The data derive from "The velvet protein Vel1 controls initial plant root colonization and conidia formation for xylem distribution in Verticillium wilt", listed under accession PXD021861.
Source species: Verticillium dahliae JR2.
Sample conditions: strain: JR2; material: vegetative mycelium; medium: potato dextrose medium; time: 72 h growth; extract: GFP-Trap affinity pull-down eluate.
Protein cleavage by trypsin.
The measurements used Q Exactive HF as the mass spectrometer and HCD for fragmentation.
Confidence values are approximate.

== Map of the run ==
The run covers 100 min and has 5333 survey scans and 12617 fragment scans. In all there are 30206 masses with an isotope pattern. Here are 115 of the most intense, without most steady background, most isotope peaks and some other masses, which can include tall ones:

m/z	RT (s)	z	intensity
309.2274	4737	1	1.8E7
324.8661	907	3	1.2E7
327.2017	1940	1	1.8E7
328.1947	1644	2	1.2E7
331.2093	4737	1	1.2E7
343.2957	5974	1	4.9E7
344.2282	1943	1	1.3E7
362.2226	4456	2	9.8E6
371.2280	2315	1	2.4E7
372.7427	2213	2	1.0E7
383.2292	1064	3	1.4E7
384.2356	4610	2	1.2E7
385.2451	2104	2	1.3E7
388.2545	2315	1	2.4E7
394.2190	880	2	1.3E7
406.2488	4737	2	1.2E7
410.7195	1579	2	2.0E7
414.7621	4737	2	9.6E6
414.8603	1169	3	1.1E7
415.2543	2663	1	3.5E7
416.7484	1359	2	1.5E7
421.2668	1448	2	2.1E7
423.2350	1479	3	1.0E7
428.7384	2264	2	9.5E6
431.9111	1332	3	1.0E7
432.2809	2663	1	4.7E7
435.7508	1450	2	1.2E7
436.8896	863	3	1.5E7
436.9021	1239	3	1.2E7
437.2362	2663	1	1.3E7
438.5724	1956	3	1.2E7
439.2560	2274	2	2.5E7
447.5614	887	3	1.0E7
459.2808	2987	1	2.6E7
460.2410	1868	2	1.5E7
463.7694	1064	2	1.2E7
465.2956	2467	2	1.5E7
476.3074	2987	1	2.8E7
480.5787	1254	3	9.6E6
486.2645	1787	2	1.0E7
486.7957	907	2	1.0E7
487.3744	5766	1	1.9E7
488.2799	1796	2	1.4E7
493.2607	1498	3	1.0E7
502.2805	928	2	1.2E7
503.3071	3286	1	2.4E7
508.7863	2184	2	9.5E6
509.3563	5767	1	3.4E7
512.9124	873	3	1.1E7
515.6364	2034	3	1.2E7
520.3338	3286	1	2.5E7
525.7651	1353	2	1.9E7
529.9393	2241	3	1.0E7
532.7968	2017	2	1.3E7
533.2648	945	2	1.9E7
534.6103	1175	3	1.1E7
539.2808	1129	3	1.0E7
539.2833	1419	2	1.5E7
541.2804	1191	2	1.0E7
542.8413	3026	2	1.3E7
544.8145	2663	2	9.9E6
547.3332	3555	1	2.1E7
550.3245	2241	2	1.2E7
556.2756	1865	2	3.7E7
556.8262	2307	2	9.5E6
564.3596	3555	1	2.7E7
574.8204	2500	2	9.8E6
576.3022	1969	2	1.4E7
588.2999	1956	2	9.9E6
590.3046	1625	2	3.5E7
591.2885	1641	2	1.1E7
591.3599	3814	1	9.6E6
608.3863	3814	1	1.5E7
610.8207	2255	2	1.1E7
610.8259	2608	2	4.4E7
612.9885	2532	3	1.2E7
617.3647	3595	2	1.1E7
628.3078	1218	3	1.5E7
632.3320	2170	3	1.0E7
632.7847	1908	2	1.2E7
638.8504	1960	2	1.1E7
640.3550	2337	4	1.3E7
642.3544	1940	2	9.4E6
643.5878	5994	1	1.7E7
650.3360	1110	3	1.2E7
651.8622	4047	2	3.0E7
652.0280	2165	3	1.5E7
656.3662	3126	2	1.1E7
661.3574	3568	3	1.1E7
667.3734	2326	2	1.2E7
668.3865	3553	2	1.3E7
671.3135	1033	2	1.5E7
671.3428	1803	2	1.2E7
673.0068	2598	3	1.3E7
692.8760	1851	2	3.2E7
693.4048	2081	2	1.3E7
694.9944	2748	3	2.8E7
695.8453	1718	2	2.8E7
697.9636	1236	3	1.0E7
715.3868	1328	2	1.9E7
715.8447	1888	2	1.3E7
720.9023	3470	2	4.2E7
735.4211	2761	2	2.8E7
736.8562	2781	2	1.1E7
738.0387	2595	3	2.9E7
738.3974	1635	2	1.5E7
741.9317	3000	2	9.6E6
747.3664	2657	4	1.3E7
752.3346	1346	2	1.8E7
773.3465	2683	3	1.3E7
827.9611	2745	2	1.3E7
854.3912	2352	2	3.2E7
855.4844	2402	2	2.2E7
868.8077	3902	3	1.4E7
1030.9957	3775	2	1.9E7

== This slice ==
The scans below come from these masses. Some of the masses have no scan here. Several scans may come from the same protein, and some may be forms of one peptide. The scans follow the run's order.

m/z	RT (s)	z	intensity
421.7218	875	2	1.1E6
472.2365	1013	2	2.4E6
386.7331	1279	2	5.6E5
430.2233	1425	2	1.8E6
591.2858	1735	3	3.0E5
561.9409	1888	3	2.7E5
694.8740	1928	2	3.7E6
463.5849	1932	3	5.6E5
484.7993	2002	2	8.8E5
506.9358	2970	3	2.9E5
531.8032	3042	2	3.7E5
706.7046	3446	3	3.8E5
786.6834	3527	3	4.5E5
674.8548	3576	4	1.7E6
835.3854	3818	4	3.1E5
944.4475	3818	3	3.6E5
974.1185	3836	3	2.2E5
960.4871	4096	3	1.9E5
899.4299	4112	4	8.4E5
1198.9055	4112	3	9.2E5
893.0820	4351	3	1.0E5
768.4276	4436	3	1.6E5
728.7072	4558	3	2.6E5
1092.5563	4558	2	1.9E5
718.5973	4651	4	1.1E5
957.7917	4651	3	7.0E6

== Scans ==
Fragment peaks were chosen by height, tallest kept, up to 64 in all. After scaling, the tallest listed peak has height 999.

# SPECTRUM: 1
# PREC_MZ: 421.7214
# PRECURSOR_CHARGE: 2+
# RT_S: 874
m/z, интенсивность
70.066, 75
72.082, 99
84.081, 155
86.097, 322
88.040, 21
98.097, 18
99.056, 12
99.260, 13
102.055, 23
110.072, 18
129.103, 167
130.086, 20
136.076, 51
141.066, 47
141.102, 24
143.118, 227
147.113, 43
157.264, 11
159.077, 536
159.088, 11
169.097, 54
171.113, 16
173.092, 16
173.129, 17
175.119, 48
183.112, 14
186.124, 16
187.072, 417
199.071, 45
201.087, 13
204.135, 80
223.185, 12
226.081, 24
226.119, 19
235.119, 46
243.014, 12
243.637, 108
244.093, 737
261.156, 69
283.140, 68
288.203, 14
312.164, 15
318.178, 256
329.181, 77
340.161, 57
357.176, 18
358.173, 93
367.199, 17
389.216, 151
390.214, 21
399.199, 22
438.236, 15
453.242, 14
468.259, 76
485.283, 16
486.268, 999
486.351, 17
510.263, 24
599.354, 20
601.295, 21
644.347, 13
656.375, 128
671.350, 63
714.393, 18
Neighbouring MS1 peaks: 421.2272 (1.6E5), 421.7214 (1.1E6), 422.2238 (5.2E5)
Fragment annotation: 486.268 y6; 244.093 b3; 159.077 a2; 187.072 b2; 86.097 L/I immonium; 318.178 y4; 143.118 internal GL-CO; 129.103 y1-H2O; 84.081 K-NH3 immonium; 389.216 y5; 656.375 y8; 243.637 y6 2+; 204.135 y2; 329.181 a4; 70.066 P immonium; 261.156 y3; 283.140 internal PAGG; 340.161 internal PAGGG; 169.097 internal PA; 147.113 y1; 141.102 internal PA-CO; 226.081 b3-H2O; 88.040 a1; 130.086 y1-NH3; 599.354 y7; 226.119 internal PAG; 357.176 b4; 171.113 internal GL; 186.124 y2-H2O
Best match: DAGLPAGGGK
Assignment confidence: 0.99
Source protein: DUF6699 domain-containing protein (BJF96_g31, A0A2J8EHD7)

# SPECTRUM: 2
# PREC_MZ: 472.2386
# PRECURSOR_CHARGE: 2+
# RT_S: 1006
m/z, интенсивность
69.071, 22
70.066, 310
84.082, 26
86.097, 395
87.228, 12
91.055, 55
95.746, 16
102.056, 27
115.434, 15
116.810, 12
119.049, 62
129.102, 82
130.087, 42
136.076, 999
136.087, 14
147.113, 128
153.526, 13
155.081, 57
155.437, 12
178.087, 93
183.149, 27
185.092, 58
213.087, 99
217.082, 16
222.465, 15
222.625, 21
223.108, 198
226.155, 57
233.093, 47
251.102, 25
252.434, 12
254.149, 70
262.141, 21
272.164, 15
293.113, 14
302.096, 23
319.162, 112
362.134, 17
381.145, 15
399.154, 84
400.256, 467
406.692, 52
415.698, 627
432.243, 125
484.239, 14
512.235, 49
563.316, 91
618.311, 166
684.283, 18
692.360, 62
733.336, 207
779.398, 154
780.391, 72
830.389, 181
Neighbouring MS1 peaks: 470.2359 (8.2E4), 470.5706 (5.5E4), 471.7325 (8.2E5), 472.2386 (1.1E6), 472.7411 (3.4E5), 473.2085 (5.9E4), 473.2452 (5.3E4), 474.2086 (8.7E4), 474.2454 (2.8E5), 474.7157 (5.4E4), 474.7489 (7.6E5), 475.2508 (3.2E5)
Fragment annotation: 415.698 y8 2+; 86.097 L/I immonium; 70.066 P immonium; 733.336 y7; 830.389 y8; 618.311 y6; 147.113 y1; 432.243 y4; 319.162 y3; 213.087 internal PD; 399.154 internal PDGE; 129.102 y1-H2O; 185.092 internal PD-CO; 406.692 y8-H2O 2+; 512.235 b5; 130.087 y1-NH3; 183.149 a2; 102.056 E immonium; 84.082 K-NH3 immonium; 302.096 internal DGE; 262.141 y2; 484.239 a5
Best match: IPDGEIGDK
Assignment confidence: 0.90
Source protein: Eukaryotic translation initiation factor 5A (BJF96_g2494, A0A2J8CAU8)

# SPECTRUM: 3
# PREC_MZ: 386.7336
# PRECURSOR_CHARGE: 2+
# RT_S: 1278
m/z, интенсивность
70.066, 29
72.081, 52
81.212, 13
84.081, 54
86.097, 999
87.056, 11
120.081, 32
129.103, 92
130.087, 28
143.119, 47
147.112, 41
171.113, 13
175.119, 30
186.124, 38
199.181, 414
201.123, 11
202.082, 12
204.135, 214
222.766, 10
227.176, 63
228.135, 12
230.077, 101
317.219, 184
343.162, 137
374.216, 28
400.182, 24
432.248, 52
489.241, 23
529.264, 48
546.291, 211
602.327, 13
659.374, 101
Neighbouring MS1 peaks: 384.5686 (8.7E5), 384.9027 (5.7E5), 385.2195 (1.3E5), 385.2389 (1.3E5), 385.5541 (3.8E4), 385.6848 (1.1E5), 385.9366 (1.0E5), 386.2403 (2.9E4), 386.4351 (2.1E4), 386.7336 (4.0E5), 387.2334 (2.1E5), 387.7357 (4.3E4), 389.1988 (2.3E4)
Fragment annotation: 86.097 L/I immonium; 199.181 a2; 204.135 y2; 546.291 y5; 317.219 y3; 343.162 internal LND; 659.374 y6; 230.077 internal ND; 129.103 y1-H2O; 227.176 b2; 84.081 K-NH3 immonium; 432.248 y4; 529.264 y5-NH3; 143.119 internal LG-CO; 147.112 y1; 186.124 y2-H2O; 130.087 y1-NH3; 400.182 internal NDLG; 171.113 internal LG; 228.135 internal LN; 202.082 internal ND-CO; 87.056 N immonium
Best match: LLNDLGK
Assignment confidence: 0.99
Source protein: Argininosuccinate synthase (BJF96_g8571, A0A2J8D106)

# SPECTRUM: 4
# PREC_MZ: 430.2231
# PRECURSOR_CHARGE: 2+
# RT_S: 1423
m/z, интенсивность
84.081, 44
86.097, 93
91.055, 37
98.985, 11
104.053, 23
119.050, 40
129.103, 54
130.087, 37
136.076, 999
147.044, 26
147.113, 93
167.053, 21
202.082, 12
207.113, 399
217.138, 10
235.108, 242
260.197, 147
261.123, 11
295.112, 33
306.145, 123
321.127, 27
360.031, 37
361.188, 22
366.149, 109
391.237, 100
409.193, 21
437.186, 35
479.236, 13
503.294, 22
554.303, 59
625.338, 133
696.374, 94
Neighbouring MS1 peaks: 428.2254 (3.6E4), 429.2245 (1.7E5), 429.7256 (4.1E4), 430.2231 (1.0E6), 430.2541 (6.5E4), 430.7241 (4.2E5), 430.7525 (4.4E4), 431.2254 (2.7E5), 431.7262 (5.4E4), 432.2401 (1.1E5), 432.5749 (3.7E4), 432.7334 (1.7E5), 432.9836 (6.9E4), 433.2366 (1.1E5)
Fragment annotation: 136.076 Y immonium; 207.113 a2; 235.108 b2; 260.197 y2; 625.338 y5; 306.145 b3; 366.149 internal AYM; 391.237 y3; 696.374 y6; 86.097 L/I immonium; 147.113 y1; 554.303 y4; 129.103 y1-H2O; 84.081 K-NH3 immonium; 130.087 y1-NH3; 437.186 internal AAYM; 295.112 internal YM; 104.053 M immonium; 479.236 internal AYML
Best match: YAAYMLK
Assignment confidence: 0.99
Source protein: Glyceraldehyde-3-phosphate dehydrogenase (BJF96_g223, A0A2J8EG89)

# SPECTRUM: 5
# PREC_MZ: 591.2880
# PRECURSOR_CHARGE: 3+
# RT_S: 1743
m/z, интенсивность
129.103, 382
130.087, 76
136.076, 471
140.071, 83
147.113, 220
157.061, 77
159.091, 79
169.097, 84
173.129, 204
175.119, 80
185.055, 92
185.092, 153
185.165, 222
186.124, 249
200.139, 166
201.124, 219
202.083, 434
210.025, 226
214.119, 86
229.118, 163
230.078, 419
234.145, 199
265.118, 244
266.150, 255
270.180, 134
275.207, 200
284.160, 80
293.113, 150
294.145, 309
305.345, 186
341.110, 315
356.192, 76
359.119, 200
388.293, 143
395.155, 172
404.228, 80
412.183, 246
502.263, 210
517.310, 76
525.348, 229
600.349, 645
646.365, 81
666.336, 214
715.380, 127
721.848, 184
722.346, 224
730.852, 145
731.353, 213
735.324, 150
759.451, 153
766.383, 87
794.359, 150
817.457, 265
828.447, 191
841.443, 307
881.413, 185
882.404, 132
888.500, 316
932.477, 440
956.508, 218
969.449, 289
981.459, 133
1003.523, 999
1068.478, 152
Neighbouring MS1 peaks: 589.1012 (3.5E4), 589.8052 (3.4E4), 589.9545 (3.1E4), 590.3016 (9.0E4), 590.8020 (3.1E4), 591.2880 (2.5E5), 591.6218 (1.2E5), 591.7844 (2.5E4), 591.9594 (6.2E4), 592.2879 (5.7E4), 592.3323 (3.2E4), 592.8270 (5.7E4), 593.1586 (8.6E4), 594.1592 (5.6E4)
Fragment annotation: 1003.523 y8; 136.076 Y immonium; 932.477 y7; 129.103 y1-H2O; 341.110 internal EDN-H2O; 294.145 b3-H2O; 817.457 y6; 525.348 y4; 722.346 y12-NH3 2+; 147.113 y1; 666.336 y11 2+; 731.353 y12 2+ M+1; 502.263 y8 2+; 359.119 internal EDN; 275.207 y2; 721.848 y12-H2O 2+; 185.092 a2; 730.852 y12 2+; 388.293 y3; 284.160 a3; 130.087 y1-NH3
Best match: [Gln->pyro-Glu]-QTVEDNVADYEHLKK
Assignment confidence: 0.99
Source protein: Uncharacterized protein (BJF96_g1741, A0AA45AQG4)

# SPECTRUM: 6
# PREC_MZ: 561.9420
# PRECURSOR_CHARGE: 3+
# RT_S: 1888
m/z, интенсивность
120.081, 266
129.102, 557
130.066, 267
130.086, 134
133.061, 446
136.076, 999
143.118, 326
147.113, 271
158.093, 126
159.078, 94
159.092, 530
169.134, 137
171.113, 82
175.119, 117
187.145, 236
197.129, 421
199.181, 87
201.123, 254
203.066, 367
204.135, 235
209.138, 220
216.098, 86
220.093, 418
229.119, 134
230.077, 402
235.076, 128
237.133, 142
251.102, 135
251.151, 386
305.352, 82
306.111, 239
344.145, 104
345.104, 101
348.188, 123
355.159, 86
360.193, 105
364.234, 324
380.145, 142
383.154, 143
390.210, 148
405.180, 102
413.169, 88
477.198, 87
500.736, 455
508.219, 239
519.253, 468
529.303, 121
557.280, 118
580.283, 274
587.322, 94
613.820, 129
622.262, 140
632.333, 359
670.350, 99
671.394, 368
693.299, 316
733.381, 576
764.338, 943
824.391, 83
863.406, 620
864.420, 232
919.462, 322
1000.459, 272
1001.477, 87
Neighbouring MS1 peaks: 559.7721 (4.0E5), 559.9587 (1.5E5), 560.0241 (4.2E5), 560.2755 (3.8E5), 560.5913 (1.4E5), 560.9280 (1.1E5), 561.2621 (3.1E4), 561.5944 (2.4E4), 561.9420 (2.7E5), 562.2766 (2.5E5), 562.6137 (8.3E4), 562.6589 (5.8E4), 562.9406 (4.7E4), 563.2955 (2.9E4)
Fragment annotation: 764.338 y8; 863.406 y9; 129.102 y1-H2O; 500.736 y10 2+; 230.077 b3; 364.234 internal ILH; 693.299 y7; 1000.459 y10; 147.113 y1; 508.219 y5; 204.135 y2; 622.262 y6; 130.086 y1-NH3; 613.820 y12 2+; 348.188 y4; 557.280 y11 2+; 344.145 internal DDL; 345.104 b4
Best match: GGDDLILHVAANC[Carbamidomethyl]GSGK
Assignment confidence: 0.99
Source protein: beta-glucosidase (BJF96_g5342, A0A2J8EEB1)

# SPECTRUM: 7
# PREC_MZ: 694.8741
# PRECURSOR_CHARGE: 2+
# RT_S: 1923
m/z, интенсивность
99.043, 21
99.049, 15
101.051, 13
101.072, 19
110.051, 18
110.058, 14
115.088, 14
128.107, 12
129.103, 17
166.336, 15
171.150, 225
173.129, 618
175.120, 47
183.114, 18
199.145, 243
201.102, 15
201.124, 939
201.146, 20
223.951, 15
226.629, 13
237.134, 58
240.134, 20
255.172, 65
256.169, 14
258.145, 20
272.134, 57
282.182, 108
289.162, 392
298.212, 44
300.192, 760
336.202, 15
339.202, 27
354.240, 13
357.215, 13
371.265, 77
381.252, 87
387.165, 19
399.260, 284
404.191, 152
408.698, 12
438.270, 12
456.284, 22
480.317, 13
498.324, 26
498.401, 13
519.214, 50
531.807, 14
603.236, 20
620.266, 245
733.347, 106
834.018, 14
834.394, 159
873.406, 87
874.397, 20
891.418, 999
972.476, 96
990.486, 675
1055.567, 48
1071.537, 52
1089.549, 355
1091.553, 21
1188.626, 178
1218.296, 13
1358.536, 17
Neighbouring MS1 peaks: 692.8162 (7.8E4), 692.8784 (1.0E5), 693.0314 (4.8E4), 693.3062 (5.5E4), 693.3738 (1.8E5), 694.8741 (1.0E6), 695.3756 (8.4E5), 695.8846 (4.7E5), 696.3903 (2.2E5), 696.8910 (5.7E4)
Fragment annotation: 891.418 y8; 201.124 b2; 300.192 b3; 990.486 y9; 173.129 a2; 289.162 y2; 1089.549 y10; 399.260 b4; 620.266 y5; 199.145 internal VV; 171.150 internal VV-CO; 1188.626 y11; 834.394 y7; 404.191 y3; 282.182 b3-H2O; 733.347 y6; 972.476 y9-H2O; 873.406 y8-H2O; 381.252 b4-H2O; 371.265 a4; 272.134 y2-NH3; 1071.537 y10-H2O; 519.214 y4; 175.120 y1; 298.212 internal VVV; 498.324 b5; 874.397 y8-NH3; 240.134 internal VGT-H2O; 603.236 y5-NH3; 258.145 internal VGT; 387.165 y3-NH3; 183.114 b2-H2O; 480.317 b5-H2O; 357.215 internal VVGT; 408.698 y7-H2O 2+
Best match: TVVVVGTITDDNR
Assignment confidence: 0.99
Source protein: Large ribosomal subunit protein uL15/eL18 domain-containing protein (BJF96_g996, A0A2J8CGE8)

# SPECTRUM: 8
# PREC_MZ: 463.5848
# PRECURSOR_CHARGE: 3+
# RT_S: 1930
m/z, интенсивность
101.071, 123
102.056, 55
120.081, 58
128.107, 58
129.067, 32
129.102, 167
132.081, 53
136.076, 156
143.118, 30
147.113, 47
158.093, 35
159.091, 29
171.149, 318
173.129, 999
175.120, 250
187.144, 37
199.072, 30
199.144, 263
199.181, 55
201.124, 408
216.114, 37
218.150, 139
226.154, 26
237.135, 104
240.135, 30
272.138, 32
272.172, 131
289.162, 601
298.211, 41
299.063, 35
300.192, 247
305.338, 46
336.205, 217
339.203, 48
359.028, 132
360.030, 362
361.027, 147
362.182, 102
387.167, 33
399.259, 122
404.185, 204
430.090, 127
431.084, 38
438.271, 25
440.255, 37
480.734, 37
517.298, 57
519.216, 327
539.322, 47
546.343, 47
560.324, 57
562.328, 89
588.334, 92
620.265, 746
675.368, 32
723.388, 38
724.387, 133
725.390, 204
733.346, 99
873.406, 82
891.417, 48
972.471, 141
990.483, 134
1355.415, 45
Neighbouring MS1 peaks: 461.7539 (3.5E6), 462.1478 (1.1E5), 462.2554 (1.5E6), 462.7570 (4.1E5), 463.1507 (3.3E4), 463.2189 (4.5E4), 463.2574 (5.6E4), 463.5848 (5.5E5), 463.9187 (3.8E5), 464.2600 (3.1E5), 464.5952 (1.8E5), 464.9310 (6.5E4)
The same neutral mass as scan 7, at another charge and at about the same time. The peaks in common include scan 7's y1, y2, y3, y4, y5, y6, y8 and y9.
Fragment annotation: 173.129 a2; 620.265 y5; 289.162 y2; 201.124 b2; 519.216 y4; 171.149 internal VV-CO; 199.144 internal VV; 175.120 y1; 300.192 b3; 404.185 y3; 972.471 y9-H2O; 990.483 y9; 399.259 b4; 733.346 y6; 873.406 y8-H2O; 891.417 y8; 298.211 internal VVV; 158.093 y1-NH3; 387.167 y3-NH3; 272.138 y2-NH3
Best match: TVVVVGTITDDNR
Assignment confidence: 0.99
Source protein: Large ribosomal subunit protein uL15/eL18 domain-containing protein (BJF96_g996, A0A2J8CGE8)

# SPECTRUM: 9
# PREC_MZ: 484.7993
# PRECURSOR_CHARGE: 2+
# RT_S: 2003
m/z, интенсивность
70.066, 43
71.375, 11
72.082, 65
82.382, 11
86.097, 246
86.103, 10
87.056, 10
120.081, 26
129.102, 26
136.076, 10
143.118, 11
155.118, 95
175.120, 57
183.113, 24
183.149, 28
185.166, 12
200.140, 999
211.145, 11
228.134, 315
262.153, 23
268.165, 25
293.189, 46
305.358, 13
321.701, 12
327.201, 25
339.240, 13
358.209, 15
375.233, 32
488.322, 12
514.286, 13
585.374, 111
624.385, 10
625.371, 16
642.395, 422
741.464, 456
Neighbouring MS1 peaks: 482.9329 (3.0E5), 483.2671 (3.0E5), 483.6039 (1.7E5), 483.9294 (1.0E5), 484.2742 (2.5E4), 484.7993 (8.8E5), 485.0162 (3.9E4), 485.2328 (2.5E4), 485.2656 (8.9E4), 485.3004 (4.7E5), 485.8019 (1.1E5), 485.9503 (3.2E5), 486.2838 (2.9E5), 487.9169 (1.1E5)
Fragment annotation: no assignments
Best match: no peptide assigned

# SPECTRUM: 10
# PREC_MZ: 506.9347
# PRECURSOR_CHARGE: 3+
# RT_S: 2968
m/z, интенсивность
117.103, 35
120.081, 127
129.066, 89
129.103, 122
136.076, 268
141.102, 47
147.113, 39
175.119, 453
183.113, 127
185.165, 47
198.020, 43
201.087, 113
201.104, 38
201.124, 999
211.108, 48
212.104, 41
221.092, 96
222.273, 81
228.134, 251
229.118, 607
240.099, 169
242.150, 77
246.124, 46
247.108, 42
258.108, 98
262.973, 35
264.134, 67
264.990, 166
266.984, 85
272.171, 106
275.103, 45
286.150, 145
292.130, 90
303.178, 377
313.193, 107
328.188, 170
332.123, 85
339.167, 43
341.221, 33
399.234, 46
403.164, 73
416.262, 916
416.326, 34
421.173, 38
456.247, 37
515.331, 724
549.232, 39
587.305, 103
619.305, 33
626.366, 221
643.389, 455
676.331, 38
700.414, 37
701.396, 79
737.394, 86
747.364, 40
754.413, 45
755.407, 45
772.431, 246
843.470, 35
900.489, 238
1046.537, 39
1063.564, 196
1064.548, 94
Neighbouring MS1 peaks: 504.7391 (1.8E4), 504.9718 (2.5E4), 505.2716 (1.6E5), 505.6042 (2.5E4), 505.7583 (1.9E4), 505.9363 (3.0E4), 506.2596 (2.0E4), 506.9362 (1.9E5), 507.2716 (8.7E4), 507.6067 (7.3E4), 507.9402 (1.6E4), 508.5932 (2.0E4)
Fragment annotation: 201.124 a2; 416.262 y3; 515.331 y4; 229.118 b2; 643.389 y5; 175.119 y1; 303.178 y2; 136.076 Y immonium; 228.134 internal VQ; 772.431 y6; 900.489 y8; 626.366 y5-NH3; 1063.564 y9; 328.188 b3; 240.099 internal EQ-H2O; 286.150 y2-NH3; 201.087 internal AE; 587.305 y10-H2O 2+; 258.108 internal EQ; 221.092 internal YG; 292.130 internal QY; 129.066 internal GA; 242.150 internal LQ; 264.134 internal QY-CO; 211.108 b2-H2O; 399.234 y3-NH3; 755.407 y6-NH3; 747.364 b7; 1046.537 y9-NH3; 676.331 b6; 421.173 internal YGAE; 456.247 b4; 843.470 y7; 619.305 b5; 341.221 internal LVQ
Best match: DLVQYGAEQVLQR
Assignment confidence: 0.99
Source protein: Arp2/3 complex 34 kDa subunit (VDGE_04262, A0A366NYH6)

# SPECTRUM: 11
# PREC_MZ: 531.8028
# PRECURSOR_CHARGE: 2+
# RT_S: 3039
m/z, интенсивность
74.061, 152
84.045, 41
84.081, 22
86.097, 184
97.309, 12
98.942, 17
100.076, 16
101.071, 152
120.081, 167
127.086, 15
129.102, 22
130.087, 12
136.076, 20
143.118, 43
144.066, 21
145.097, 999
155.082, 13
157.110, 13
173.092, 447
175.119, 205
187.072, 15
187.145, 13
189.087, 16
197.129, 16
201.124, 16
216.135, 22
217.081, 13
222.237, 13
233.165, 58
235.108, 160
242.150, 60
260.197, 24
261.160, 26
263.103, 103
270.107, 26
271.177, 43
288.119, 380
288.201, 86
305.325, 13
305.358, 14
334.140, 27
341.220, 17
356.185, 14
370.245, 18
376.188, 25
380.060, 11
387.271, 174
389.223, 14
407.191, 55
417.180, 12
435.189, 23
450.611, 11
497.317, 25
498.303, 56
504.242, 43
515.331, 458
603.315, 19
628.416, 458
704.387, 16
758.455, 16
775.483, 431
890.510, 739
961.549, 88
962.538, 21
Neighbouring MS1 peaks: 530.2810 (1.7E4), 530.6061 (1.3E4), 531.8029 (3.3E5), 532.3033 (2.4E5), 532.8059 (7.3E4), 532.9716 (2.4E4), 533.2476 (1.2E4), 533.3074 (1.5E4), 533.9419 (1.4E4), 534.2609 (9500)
Fragment annotation: 145.097 a2; 890.510 y7; 628.416 y5; 515.331 y4; 173.092 b2; 775.483 y6; 288.119 b3; 175.119 y1; 86.097 L/I immonium; 387.271 y3; 120.081 F immonium; 235.108 internal DF-CO; 101.071 Q immonium; 74.061 a1; 263.103 internal DF; 961.549 y8; 288.201 y2; 242.150 internal LQ; 233.165 internal FL-CO; 498.303 y4-NH3; 407.191 a4; 271.177 y2-NH3; 84.045 Q-NH3 immonium; 334.140 internal ADF; 270.107 b3-H2O; 261.160 internal FL; 376.188 internal DFL; 497.317 y4-H2O; 435.189 b4; 370.245 y3-NH3; 341.220 internal LQV; 758.455 y6-NH3; 187.072 internal AD; 155.082 b2-H2O; 157.110 y1-H2O; 417.180 b4-H2O
Best match: TADFLQVLR
Assignment confidence: 0.99
Source protein: Arp2/3 complex 34 kDa subunit (VDGE_04262, A0A366NYH6)

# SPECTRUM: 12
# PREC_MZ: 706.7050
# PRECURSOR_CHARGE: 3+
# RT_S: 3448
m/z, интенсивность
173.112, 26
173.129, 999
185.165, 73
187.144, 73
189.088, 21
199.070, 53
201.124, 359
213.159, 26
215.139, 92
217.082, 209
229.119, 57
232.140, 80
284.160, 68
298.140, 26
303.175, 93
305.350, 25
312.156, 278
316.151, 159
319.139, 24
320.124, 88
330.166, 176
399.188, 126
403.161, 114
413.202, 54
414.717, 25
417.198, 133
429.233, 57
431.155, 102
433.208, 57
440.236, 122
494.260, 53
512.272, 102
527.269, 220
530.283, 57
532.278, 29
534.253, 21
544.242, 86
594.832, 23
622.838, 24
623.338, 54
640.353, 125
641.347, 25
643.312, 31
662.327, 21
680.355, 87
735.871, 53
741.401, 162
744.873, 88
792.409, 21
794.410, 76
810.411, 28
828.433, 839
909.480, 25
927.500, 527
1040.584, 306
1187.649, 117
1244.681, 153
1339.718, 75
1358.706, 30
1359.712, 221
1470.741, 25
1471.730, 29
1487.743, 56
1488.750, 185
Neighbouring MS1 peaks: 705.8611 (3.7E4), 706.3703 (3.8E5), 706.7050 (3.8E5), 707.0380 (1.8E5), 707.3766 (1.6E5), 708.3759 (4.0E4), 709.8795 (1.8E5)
Fragment annotation: 173.129 a2; 828.433 y8; 927.500 y9; 201.124 b2; 1040.584 y10; 312.156 internal DTL-H2O; 1359.712 y13; 527.269 y5; 217.082 internal DT; 1488.750 y14; 330.166 internal DTL; 741.401 y7; 316.151 b3; 1244.681 y12; 417.198 b4; 399.188 b4-H2O; 640.353 y6; 440.236 y4; 1187.649 y11; 512.272 b5-H2O; 303.175 y3; 215.139 internal TL; 320.124 internal N[Deamidated]GF; 744.873 y14 2+; 680.355 y13 2+; 232.140 y2; 794.410 y15 2+; 187.144 internal TL-CO; 185.165 internal LV-CO; 530.283 b5; 433.208 internal N[Deamidated]GFL; 229.119 internal VE; 429.233 internal VDTL; 623.338 y12 2+ M+1; 735.871 y14-H2O 2+; 199.070 internal DT-H2O; 1471.730 y14-NH3; 213.159 internal LV; 298.140 b3-H2O; 414.717 y8 2+; 1470.741 y14-H2O; 622.838 y12 2+; 189.088 internal ST
Best match: TVDTLVEN[Deamidated]GFLVSTLSHAGR at M+1
Assignment confidence: 0.90
Source protein: NmrA-like domain-containing protein (BJF96_g3526, A0AA44WKW7)

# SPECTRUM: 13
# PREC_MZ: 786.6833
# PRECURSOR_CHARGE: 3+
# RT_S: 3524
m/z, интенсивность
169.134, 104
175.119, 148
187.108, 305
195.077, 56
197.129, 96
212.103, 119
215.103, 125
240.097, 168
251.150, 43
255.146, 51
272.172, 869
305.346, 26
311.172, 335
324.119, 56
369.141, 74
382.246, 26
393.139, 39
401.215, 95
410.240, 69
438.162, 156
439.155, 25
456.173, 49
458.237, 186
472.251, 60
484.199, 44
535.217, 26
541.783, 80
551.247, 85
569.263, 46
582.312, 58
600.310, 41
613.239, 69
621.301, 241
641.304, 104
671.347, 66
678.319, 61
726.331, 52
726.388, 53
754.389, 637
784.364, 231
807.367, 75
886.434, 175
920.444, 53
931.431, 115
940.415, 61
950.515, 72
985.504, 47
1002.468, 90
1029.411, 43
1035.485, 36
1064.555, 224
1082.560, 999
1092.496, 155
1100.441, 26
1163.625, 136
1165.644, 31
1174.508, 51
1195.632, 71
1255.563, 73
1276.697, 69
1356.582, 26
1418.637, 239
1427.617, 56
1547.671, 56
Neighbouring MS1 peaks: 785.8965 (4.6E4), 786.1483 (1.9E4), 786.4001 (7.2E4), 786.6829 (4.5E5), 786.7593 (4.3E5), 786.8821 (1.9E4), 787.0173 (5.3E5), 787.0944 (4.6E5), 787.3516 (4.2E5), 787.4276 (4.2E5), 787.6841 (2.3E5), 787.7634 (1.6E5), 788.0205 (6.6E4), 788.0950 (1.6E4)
Fragment annotation: 187.108 a2; 621.301 y5; 1418.637 y12; 784.364 y6; 458.237 y4; 175.119 y1; 215.103 b2; 931.431 y7; 401.215 y3; 1002.468 y8; 940.415 b8; 1547.671 y13; 1427.617 b13; 1174.508 y10; 484.199 internal SC[Carbamidomethyl]VH; 1356.582 b12
Best match: DVLSC[Carbamidomethyl]VHEPFGDAFYYGPER
Assignment confidence: 0.85
Other possibilities: something else, probability 0.15
Source protein: Uncharacterized protein (BJF96_g1741, A0AA45AQG4)
Another precursor seems to contribute: HLGFDAIPVNVIPVSQAQAPER (3+, m/z 786.76): 251.150 b2; 472.251 y4; 600.310 y5; 641.304 b6; 671.347 y6; 754.389 b7; 886.434 y8; 950.515 b9; 985.504 y9; 1064.555 b10; 1082.560 y10; 1163.625 b11; 1276.697 b12

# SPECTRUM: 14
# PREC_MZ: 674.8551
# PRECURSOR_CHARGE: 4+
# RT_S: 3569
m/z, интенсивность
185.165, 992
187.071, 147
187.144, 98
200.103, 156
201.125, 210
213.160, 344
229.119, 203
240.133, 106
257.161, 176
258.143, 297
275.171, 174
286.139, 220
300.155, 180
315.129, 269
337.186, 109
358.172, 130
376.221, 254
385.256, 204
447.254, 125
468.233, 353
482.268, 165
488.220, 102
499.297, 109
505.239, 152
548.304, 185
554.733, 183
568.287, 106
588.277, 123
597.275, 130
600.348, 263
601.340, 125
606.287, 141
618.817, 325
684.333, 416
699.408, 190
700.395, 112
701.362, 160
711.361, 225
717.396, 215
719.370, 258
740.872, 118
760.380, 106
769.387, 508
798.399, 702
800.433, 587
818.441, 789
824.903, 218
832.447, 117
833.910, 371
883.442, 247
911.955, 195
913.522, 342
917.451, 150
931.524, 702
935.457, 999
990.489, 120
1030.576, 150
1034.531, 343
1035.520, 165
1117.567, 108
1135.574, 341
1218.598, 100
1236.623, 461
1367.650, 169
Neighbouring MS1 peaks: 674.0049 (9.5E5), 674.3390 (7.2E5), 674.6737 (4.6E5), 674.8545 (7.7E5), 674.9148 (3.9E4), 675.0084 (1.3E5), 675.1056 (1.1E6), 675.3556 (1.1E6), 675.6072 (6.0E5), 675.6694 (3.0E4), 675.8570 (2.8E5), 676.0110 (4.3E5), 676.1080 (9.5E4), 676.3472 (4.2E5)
Fragment annotation: 935.457 y8; 185.165 a2; 818.441 b7; 798.399 y7; 931.524 b8; 800.433 b7-H2O; 769.387 y14 2+; 1236.623 y11; 684.333 y12 2+; 833.910 y15 2+; 468.233 y8 2+; 213.160 b2; 1034.531 y9; 913.522 b8-H2O; 1135.574 y10; 618.817 y11 2+; 258.143 y2-NH3; 376.221 y3; 883.442 y16 2+; 711.361 y6; 286.139 internal VEG; 824.903 y15-H2O 2+; 717.396 b6; 201.125 internal TV; 229.119 internal VE; 548.304 y5; 300.155 internal EGL; 257.161 y2-H2O; 275.171 y2; 1367.650 y12; 505.239 internal NDKF; 917.451 y8-H2O; 187.071 internal EG; 358.172 internal NDK; 447.254 y4; 740.872 y13 2+; 1117.567 y10-H2O; 760.380 y14-H2O 2+; 568.287 y10 2+; 1218.598 y11-H2O
Best match: VINDKFTIVEGLMTTVHSYTATQK
Assignment confidence: 0.99
Source protein: Glyceraldehyde-3-phosphate dehydrogenase (BJF96_g223, A0A2J8EG89)

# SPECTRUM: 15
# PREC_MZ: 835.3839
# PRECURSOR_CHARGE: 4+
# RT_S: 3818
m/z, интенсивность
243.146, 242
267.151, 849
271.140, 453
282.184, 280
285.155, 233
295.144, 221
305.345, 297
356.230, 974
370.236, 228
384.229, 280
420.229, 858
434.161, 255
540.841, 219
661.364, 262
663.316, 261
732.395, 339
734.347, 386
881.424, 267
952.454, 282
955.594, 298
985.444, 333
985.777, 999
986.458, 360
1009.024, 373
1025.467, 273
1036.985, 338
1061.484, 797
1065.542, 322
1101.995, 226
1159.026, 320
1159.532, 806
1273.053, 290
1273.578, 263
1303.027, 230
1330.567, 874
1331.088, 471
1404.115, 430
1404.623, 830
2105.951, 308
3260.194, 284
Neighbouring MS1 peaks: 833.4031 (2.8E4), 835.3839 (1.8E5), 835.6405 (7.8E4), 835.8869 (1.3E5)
Fragment annotation: 985.777 y24 3+; 356.230 a5; 420.229 y3; 267.151 internal FF-CO; 1404.623 y23 2+; 1159.532 y19 2+; 1061.484 y27 3+; 1331.088 y22 2+; 271.140 b4; 734.347 y6; 952.454 y8; 384.229 b5; 881.424 y7; 1273.578 y21 2+; 663.316 y5; 243.146 a4; 1101.995 y18 2+; 295.144 internal FF
Best match: GVGGIFFDDLDETEKDREN[Deamidated]TFAFAQDC[Carbamidomethyl]LK
Assignment confidence: 0.35
Other possibilities: something else, probability 0.65
Source protein: coproporphyrinogen oxidase (BJF96_g1242, A0A2J8FTW5), if the peptide is right

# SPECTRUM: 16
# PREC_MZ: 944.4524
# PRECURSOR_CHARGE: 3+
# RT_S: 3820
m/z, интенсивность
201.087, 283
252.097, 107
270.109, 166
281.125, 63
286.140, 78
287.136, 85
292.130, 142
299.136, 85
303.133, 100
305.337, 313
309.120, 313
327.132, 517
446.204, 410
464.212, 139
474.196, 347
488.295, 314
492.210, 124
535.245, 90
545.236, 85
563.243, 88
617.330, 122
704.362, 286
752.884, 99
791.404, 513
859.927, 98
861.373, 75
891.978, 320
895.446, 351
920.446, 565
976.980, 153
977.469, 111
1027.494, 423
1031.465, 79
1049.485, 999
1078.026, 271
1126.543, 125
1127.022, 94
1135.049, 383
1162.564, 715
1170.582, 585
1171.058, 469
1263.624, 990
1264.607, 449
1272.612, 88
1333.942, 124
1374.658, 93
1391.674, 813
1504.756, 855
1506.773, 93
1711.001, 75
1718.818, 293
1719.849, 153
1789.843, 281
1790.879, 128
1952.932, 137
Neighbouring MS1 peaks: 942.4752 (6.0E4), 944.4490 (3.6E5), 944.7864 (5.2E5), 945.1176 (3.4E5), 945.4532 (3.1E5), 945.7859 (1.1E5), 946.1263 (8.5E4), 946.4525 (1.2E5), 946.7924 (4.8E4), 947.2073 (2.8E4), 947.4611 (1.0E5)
Fragment annotation: 1049.485 y10; 1263.624 y12; 1504.756 y14; 1391.674 y13; 1162.564 y11; 1170.582 y22 2+; 920.446 y9; 327.132 b4-H2O; 791.404 y8; 1027.494 y19 2+; 1135.049 y21 2+; 895.446 y17 2+; 474.196 b5-H2O; 488.295 y5; 704.362 y7; 201.087 b2; 1078.026 y20 2+; 270.109 b3-H2O; 976.980 y18 2+; 292.130 internal SGF; 464.212 a5; 1952.932 y18; 1126.543 y21-NH3 2+; 492.210 b5; 617.330 y6; 752.884 y14 2+; 859.927 y16 2+; 1374.658 y13-NH3; 563.243 b6; 1272.612 y24 2+; 545.236 b6-H2O; 287.136 internal ANT; 1031.465 y10-H2O; 286.140 internal ADV; 861.373 b9-H2O
Best match: EASGFANTTYADVLQTIEESSEGGAKR
Assignment confidence: 0.99
Source protein: Uncharacterized protein (BJF96_g1741, A0AA45AQG4)

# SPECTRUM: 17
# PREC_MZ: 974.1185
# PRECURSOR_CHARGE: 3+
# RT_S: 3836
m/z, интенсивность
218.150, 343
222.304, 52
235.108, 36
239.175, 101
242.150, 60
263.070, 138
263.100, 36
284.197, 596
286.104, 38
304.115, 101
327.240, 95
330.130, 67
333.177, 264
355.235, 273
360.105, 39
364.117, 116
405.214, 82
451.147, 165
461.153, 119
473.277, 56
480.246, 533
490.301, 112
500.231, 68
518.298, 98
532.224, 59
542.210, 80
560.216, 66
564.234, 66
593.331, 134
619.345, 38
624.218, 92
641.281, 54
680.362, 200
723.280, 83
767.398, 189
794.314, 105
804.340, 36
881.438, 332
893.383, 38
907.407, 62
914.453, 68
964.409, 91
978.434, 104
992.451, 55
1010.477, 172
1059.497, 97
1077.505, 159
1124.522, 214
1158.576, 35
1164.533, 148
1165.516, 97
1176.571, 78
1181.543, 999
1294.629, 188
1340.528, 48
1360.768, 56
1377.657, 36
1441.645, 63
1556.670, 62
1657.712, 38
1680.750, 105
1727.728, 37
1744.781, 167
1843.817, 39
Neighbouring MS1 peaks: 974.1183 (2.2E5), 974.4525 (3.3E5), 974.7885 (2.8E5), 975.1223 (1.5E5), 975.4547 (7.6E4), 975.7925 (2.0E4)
Fragment annotation: 1181.543 y11; 284.197 b3; 480.246 y4; 218.150 y2; 881.438 y8; 355.235 b4; 333.177 y3; 1124.522 y10; 680.362 y6; 767.398 y7; 1294.629 y12; 1010.477 y9; 1744.781 y16; 451.147 internal STDM[Oxidation]; 1077.505 b10; 263.070 internal DM[Oxidation]; 593.331 y5; 461.153 internal TEDD; 364.117 internal TDM[Oxidation]; 490.301 a5; 978.434 b9; 304.115 internal STD; 518.298 b5; 1059.497 b10-H2O; 327.240 a4; 1176.571 b11; 330.130 internal DDV; 1441.645 y13; 1843.817 y17; 360.105 internal EDD; 286.104 internal STD-H2O; 619.345 b6; 1727.728 y16-NH3; 235.108 internal AY; 1377.657 y13-CH4SO; 263.100 internal FD; 1158.576 b11-H2O
Best match: GILAYTEDDVVSTDM[Oxidation]IGNENSSIFDAK
Assignment confidence: 0.99
Source protein: Glyceraldehyde-3-phosphate dehydrogenase (BJF96_g223, A0A2J8EG89)

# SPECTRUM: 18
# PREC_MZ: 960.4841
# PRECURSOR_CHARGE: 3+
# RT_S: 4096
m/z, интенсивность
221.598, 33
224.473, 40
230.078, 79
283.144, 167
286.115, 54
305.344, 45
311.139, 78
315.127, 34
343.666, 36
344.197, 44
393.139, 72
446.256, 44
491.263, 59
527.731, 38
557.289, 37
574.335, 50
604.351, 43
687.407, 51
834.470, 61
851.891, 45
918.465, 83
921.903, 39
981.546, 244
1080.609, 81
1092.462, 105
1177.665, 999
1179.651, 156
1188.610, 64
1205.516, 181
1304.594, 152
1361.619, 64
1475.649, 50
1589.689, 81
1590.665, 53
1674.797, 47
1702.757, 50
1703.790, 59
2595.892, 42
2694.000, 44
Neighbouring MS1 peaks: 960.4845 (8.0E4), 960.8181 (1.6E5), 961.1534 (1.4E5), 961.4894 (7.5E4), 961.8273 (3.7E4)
Fragment annotation: 1177.665 y10; 981.546 y8; 1205.516 b10; 283.144 a2; 1304.594 b11; 1589.689 b14; 1080.609 y9; 311.139 b2; 1361.619 b12; 834.470 y7; 491.263 internal PVFF; 286.115 internal GNN; 687.407 y6; 1475.649 b13; 1702.757 b15; 851.891 b15 2+; 446.256 y4; 344.197 internal PVF; 604.351 internal PVFFI; 557.289 y5-NH3; 315.127 internal QEG
Best match: FYTQEGNHDIVGNNIPVFFIQDAIK
Assignment confidence: 0.99
Source protein: Catalase (BJF96_g3242, A0AA44WQD6)

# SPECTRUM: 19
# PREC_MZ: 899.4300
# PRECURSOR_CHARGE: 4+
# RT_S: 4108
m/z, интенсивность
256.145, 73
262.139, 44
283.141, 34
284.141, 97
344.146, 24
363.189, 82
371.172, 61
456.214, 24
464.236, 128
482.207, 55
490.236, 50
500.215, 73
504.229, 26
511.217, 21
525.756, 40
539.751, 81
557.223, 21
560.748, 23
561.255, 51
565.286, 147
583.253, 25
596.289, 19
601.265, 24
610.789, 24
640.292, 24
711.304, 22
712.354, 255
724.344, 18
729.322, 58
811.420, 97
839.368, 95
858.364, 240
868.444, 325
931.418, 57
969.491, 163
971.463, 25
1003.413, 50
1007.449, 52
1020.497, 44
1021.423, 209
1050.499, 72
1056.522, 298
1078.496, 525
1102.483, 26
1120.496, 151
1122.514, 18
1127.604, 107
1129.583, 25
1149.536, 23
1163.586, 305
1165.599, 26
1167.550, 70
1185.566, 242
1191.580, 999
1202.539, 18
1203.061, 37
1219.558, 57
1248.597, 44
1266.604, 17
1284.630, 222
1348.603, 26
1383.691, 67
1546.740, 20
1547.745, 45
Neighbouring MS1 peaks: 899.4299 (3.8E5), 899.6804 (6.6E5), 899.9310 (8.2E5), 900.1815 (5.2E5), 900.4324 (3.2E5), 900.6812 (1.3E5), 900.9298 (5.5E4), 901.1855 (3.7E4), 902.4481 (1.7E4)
Fragment annotation: 1191.580 b10; 1078.496 b9; 868.444 y8; 1163.586 a10; 1056.522 y10; 712.354 y6; 1185.566 y11; 1284.630 y12; 969.491 y9; 565.286 y5; 464.236 y4; 284.141 internal PW; 811.420 y7; 839.368 b6; 363.189 y3; 539.751 b9 2+; 256.145 internal PW-CO; 500.215 internal PWSE; 1050.499 a9; 1167.550 y11-H2O; 1383.691 y13; 371.172 internal PWS; 1007.449 b8; 262.139 y2; 283.141 y5 2+; 504.229 b8 2+; 601.265 internal PWSET; 1546.740 y14; 596.289 b10 2+; 724.344 b5; 1266.604 y12-H2O
Best match: FYQERDPAAIPWSETGAEYVVESTGVFTTTDK
Assignment confidence: 0.99
Source protein: Glyceraldehyde-3-phosphate dehydrogenase (BJF96_g223, A0A2J8EG89)

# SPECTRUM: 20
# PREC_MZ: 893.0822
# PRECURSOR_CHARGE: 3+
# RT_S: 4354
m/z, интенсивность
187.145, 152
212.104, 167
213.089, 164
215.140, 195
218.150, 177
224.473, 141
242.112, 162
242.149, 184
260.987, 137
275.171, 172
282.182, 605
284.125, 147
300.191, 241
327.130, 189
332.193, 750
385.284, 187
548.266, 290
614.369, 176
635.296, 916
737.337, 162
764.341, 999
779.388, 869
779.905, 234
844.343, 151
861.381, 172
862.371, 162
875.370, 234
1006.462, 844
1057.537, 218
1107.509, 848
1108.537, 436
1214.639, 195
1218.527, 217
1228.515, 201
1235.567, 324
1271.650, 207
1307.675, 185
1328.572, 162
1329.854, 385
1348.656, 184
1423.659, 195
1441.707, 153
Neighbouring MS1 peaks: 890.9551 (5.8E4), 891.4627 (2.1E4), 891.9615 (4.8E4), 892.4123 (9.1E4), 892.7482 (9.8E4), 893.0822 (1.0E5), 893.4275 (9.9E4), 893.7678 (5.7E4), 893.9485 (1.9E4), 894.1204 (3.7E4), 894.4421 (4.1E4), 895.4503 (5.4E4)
Fragment annotation: 764.341 y8; 635.296 y7; 1107.509 y11; 1006.462 y10; 332.193 y4; 1235.567 y12; 548.266 y6; 875.370 y9-H2O; 1228.515 b12; 215.140 internal TI; 327.130 b4-H2O; 1348.656 y13; 242.149 internal LQ; 218.150 y2; 275.171 y3; 861.381 b9-H2O; 187.145 internal TI-CO
Best match: EASGFANTTYADVLQTIEESSEGGAK at M+2
Assignment confidence: 0.75
Other possibilities: EASGFAN[Deamidated]TTYADVLQTIEESSEGGAK at M+1, probability 0.15
Source protein: Uncharacterized protein (BJF96_g1741, A0AA45AQG4)

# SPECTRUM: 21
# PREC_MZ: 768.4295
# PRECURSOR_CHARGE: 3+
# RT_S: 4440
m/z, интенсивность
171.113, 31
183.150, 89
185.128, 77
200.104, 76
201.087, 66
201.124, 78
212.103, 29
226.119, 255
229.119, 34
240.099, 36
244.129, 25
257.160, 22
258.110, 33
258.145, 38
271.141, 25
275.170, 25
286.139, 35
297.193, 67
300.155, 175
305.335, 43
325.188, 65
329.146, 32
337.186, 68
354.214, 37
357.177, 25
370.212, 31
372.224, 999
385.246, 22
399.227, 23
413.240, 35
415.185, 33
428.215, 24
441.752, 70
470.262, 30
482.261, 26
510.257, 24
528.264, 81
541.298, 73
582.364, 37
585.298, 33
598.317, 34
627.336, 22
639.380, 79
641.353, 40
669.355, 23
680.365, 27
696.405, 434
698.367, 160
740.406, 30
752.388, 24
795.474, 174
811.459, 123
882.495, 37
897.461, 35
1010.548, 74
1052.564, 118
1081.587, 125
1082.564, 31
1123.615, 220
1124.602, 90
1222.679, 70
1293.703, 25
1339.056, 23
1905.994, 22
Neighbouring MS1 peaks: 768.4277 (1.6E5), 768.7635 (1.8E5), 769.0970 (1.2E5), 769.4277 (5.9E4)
Fragment annotation: 372.224 y3; 696.405 y7; 226.119 internal PQ; 1123.615 y11; 300.155 b3; 795.474 y8; 698.367 b7; 1081.587 b11; 811.459 b8; 1052.564 y10; 528.264 b5; 639.380 y6; 201.124 internal DI-CO; 185.128 b2; 200.104 internal AQ; 1010.548 b10; 1222.679 y12; 201.087 internal AE; 325.188 internal GGPI; 641.353 b6; 258.145 y2-NH3; 582.364 y5; 354.214 y3-H2O; 882.495 b9; 240.099 internal EQ-H2O; 286.139 internal DLG; 413.240 b4; 229.119 internal DI; 258.110 internal EQ; 415.185 internal ADID; 329.146 internal AEQ; 370.212 internal GLAQ; 171.113 internal LG; 212.103 internal GGP; 680.365 b7-H2O; 275.170 y2; 357.177 internal EQV; 271.141 internal AQA; 1293.703 y13; 428.215 internal VAEQ; 510.257 b5-H2O; 399.227 internal IDLG; 385.246 a4; 257.160 y2-H2O
Best match: LADIDLGLAQAVAEQVGGPIPQK
Assignment confidence: 0.99
Source protein: Catalase (BJF96_g3242, A0AA44WQD6)

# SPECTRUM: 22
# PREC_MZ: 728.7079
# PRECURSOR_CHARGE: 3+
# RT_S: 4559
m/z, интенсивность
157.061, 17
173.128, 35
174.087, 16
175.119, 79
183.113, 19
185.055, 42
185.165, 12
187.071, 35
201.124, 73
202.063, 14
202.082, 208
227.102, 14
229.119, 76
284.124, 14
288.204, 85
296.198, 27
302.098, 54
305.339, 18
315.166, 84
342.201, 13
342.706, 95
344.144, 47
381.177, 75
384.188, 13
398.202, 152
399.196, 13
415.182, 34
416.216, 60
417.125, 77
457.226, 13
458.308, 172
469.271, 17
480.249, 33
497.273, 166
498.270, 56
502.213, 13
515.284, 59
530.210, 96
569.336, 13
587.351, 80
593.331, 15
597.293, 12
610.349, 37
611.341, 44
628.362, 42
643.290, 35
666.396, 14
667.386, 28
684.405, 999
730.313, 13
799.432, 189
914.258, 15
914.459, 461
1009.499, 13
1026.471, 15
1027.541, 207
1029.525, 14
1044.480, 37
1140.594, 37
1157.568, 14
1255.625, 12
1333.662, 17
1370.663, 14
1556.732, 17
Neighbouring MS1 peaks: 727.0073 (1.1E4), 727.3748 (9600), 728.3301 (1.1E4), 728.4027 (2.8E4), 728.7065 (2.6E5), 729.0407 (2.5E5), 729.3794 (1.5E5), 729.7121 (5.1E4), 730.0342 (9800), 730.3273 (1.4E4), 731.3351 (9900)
Fragment annotation: 684.405 y6; 914.459 y8; 202.082 b2; 1027.541 y9; 799.432 y7; 458.308 y4; 497.273 b5-H2O; 398.202 b4-H2O; 342.706 y6 2+; 288.204 y2; 315.166 b3; 587.351 y5; 175.119 y1; 417.125 internal DADD; 229.119 internal ID; 201.124 internal TV; 416.216 b4; 515.284 b5; 302.098 internal DAD; 344.144 internal DDL; 611.341 b6-NH3; 185.055 b2-NH3; 628.362 b6; 1044.480 b10; 610.349 b6-H2O; 173.128 internal TV-CO; 187.071 internal DA; 415.182 internal IDAD; 183.113 internal TV-H2O; 1556.732 y14; 174.087 a2; 1026.471 b10-H2O; 284.124 internal PEG; 1157.568 b11; 227.102 internal PE; 666.396 y6-H2O; 342.201 internal DLL; 457.226 internal DDLL; 569.336 y5-H2O
Best match: SNLTVIDADDLLDDPEGILR
Assignment confidence: 0.99
Source protein: Uncharacterized protein (BJF96_g1741, A0AA45AQG4)

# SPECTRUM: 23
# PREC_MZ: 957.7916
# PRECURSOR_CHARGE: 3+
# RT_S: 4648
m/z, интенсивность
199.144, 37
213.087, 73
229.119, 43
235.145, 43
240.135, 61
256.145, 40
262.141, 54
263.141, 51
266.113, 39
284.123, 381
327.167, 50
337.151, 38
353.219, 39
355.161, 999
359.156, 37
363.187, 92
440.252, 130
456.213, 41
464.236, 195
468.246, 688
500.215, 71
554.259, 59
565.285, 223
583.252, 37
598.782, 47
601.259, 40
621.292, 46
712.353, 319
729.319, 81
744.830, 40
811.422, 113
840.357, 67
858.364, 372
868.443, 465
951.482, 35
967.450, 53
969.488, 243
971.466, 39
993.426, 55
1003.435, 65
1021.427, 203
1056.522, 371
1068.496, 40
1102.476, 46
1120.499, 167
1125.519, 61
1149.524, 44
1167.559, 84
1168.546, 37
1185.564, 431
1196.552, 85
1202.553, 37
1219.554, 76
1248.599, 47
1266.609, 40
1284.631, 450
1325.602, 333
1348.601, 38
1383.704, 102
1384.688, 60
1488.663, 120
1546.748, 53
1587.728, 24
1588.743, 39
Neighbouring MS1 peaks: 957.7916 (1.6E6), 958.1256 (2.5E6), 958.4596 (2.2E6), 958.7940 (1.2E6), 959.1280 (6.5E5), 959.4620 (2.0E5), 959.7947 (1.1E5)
Compared with scan 19, the neutral mass is about 723.34 Da lighter. Recurring here: scan 19's y7, y8, y9, y10, y11, y12, y13 and y14. Moved by the same mass: scan 19's b9 to 355.161 (b4 here), b10 to 468.246 (b5 here).
Fragment annotation: 355.161 b4; 468.246 b5; 868.443 y8; 1284.631 y12; 1185.564 y11; 284.123 b3; 1056.522 y10; 1325.602 b13; 712.353 y6; 969.488 y9; 565.285 y5; 464.236 y4; 440.252 a5; 1488.663 b14; 811.422 y7; 1383.704 y13; 363.187 y3; 1196.552 b12; 1167.559 y11-H2O; 213.087 b2; 500.215 internal PWSE; 240.135 internal PAA; 1125.519 b11; 262.141 y2; 967.450 b9; 1546.748 y14; 263.141 internal YV; 327.167 a4; 229.119 internal VE; 235.145 internal YV-CO; 1266.609 y12-H2O; 601.259 internal PWSET; 1068.496 b10; 353.219 internal PAAI; 266.113 b3-H2O; 1588.743 b15 M+1; 337.151 b4-H2O; 359.156 internal ETGA; 199.144 internal VV; 1202.553 y22 2+; 1168.546 y11-NH3; 951.482 y9-H2O; 1587.728 b15
Best match: DPAAIPWSETGAEYVVESTGVFTTTDK
Assignment confidence: 0.99
Source protein: Glyceraldehyde-3-phosphate dehydrogenase (BJF96_g223, A0A2J8EG89)

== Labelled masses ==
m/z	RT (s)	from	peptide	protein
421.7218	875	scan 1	DAGLPAGGGK	DUF6699 domain-containing protein (A0A2J8EHD7)
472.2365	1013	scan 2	IPDGEIGDK	Eukaryotic translation initiation factor 5A (A0A2J8CAU8)
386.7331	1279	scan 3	LLNDLGK	Argininosuccinate synthase (A0A2J8D106)
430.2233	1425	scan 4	YAAYMLK	Glyceraldehyde-3-phosphate dehydrogenase (A0A2J8EG89)
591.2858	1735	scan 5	[Gln->pyro-Glu]-QTVEDNVADYEHLKK	Uncharacterized protein (A0AA45AQG4)
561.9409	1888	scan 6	GGDDLILHVAANC[Carbamidomethyl]GSGK	beta-glucosidase (A0A2J8EEB1)
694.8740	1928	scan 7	TVVVVGTITDDNR	Large ribosomal subunit protein uL15/eL18 domain-containing protein (A0A2J8CGE8)
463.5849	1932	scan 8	TVVVVGTITDDNR	Large ribosomal subunit protein uL15/eL18 domain-containing protein (A0A2J8CGE8)
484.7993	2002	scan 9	unknown	-
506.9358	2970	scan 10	DLVQYGAEQVLQR	Arp2/3 complex 34 kDa subunit (A0A366NYH6)
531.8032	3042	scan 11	TADFLQVLR	Arp2/3 complex 34 kDa subunit (A0A366NYH6)
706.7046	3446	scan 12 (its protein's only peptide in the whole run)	TVDTLVEN[Deamidated]GFLVSTLSHAGR at M+1	NmrA-like domain-containing protein (A0AA44WKW7) (rests on one peptide)
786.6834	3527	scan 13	DVLSC[Carbamidomethyl]VHEPFGDAFYYGPER	Uncharacterized protein (A0AA45AQG4)
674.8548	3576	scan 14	VINDKFTIVEGLMTTVHSYTATQK	Glyceraldehyde-3-phosphate dehydrogenase (A0A2J8EG89)
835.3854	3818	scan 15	GVGGIFFDDLDETEKDREN[Deamidated]TFAFAQDC[Carbamidomethyl]LK (only a guess)	coproporphyrinogen oxidase (A0A2J8FTW5), if the peptide is right
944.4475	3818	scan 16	EASGFANTTYADVLQTIEESSEGGAKR	Uncharacterized protein (A0AA45AQG4)
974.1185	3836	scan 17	GILAYTEDDVVSTDM[Oxidation]IGNENSSIFDAK	Glyceraldehyde-3-phosphate dehydrogenase (A0A2J8EG89)
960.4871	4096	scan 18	FYTQEGNHDIVGNNIPVFFIQDAIK	Catalase (A0AA44WQD6)
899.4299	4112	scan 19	FYQERDPAAIPWSETGAEYVVESTGVFTTTDK	Glyceraldehyde-3-phosphate dehydrogenase (A0A2J8EG89)
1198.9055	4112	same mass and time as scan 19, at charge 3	FYQERDPAAIPWSETGAEYVVESTGVFTTTDK	Glyceraldehyde-3-phosphate dehydrogenase (A0A2J8EG89)
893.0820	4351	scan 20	EASGFANTTYADVLQTIEESSEGGAK at M+2 (uncertain)	Uncharacterized protein (A0AA45AQG4)
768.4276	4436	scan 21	LADIDLGLAQAVAEQVGGPIPQK	Catalase (A0AA44WQD6)
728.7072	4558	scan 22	SNLTVIDADDLLDDPEGILR	Uncharacterized protein (A0AA45AQG4)
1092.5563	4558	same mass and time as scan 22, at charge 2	SNLTVIDADDLLDDPEGILR	Uncharacterized protein (A0AA45AQG4)
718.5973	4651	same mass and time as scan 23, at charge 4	DPAAIPWSETGAEYVVESTGVFTTTDK	Glyceraldehyde-3-phosphate dehydrogenase (A0A2J8EG89)
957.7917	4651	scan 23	DPAAIPWSETGAEYVVESTGVFTTTDK	Glyceraldehyde-3-phosphate dehydrogenase (A0A2J8EG89)

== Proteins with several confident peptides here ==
- Scans 4, 14, 17, 19 and 23: 5 peptides of Glyceraldehyde-3-phosphate dehydrogenase (BJF96_g223, A0A2J8EG89). These scans cover residues 42-48, 76-107, 163-186 and 272-298 of its 338 residues.
- Scans 5, 13, 16, 20 and 22: 5 peptides of Uncharacterized protein (BJF96_g1741, A0AA45AQG4). These scans cover residues 33-52, 65-91, 196-215 and 294-308 of its 313 residues.
- Scans 10 and 11: 2 peptides of Arp2/3 complex 34 kDa subunit (VDGE_04262, A0A366NYH6). These scans cover residues 61-73 and 287-295 of its 319 residues.
- Scans 18 and 21: 2 peptides of Catalase (BJF96_g3242, A0AA44WQD6). These scans cover residues 167-191 and 520-542 of its 754 residues.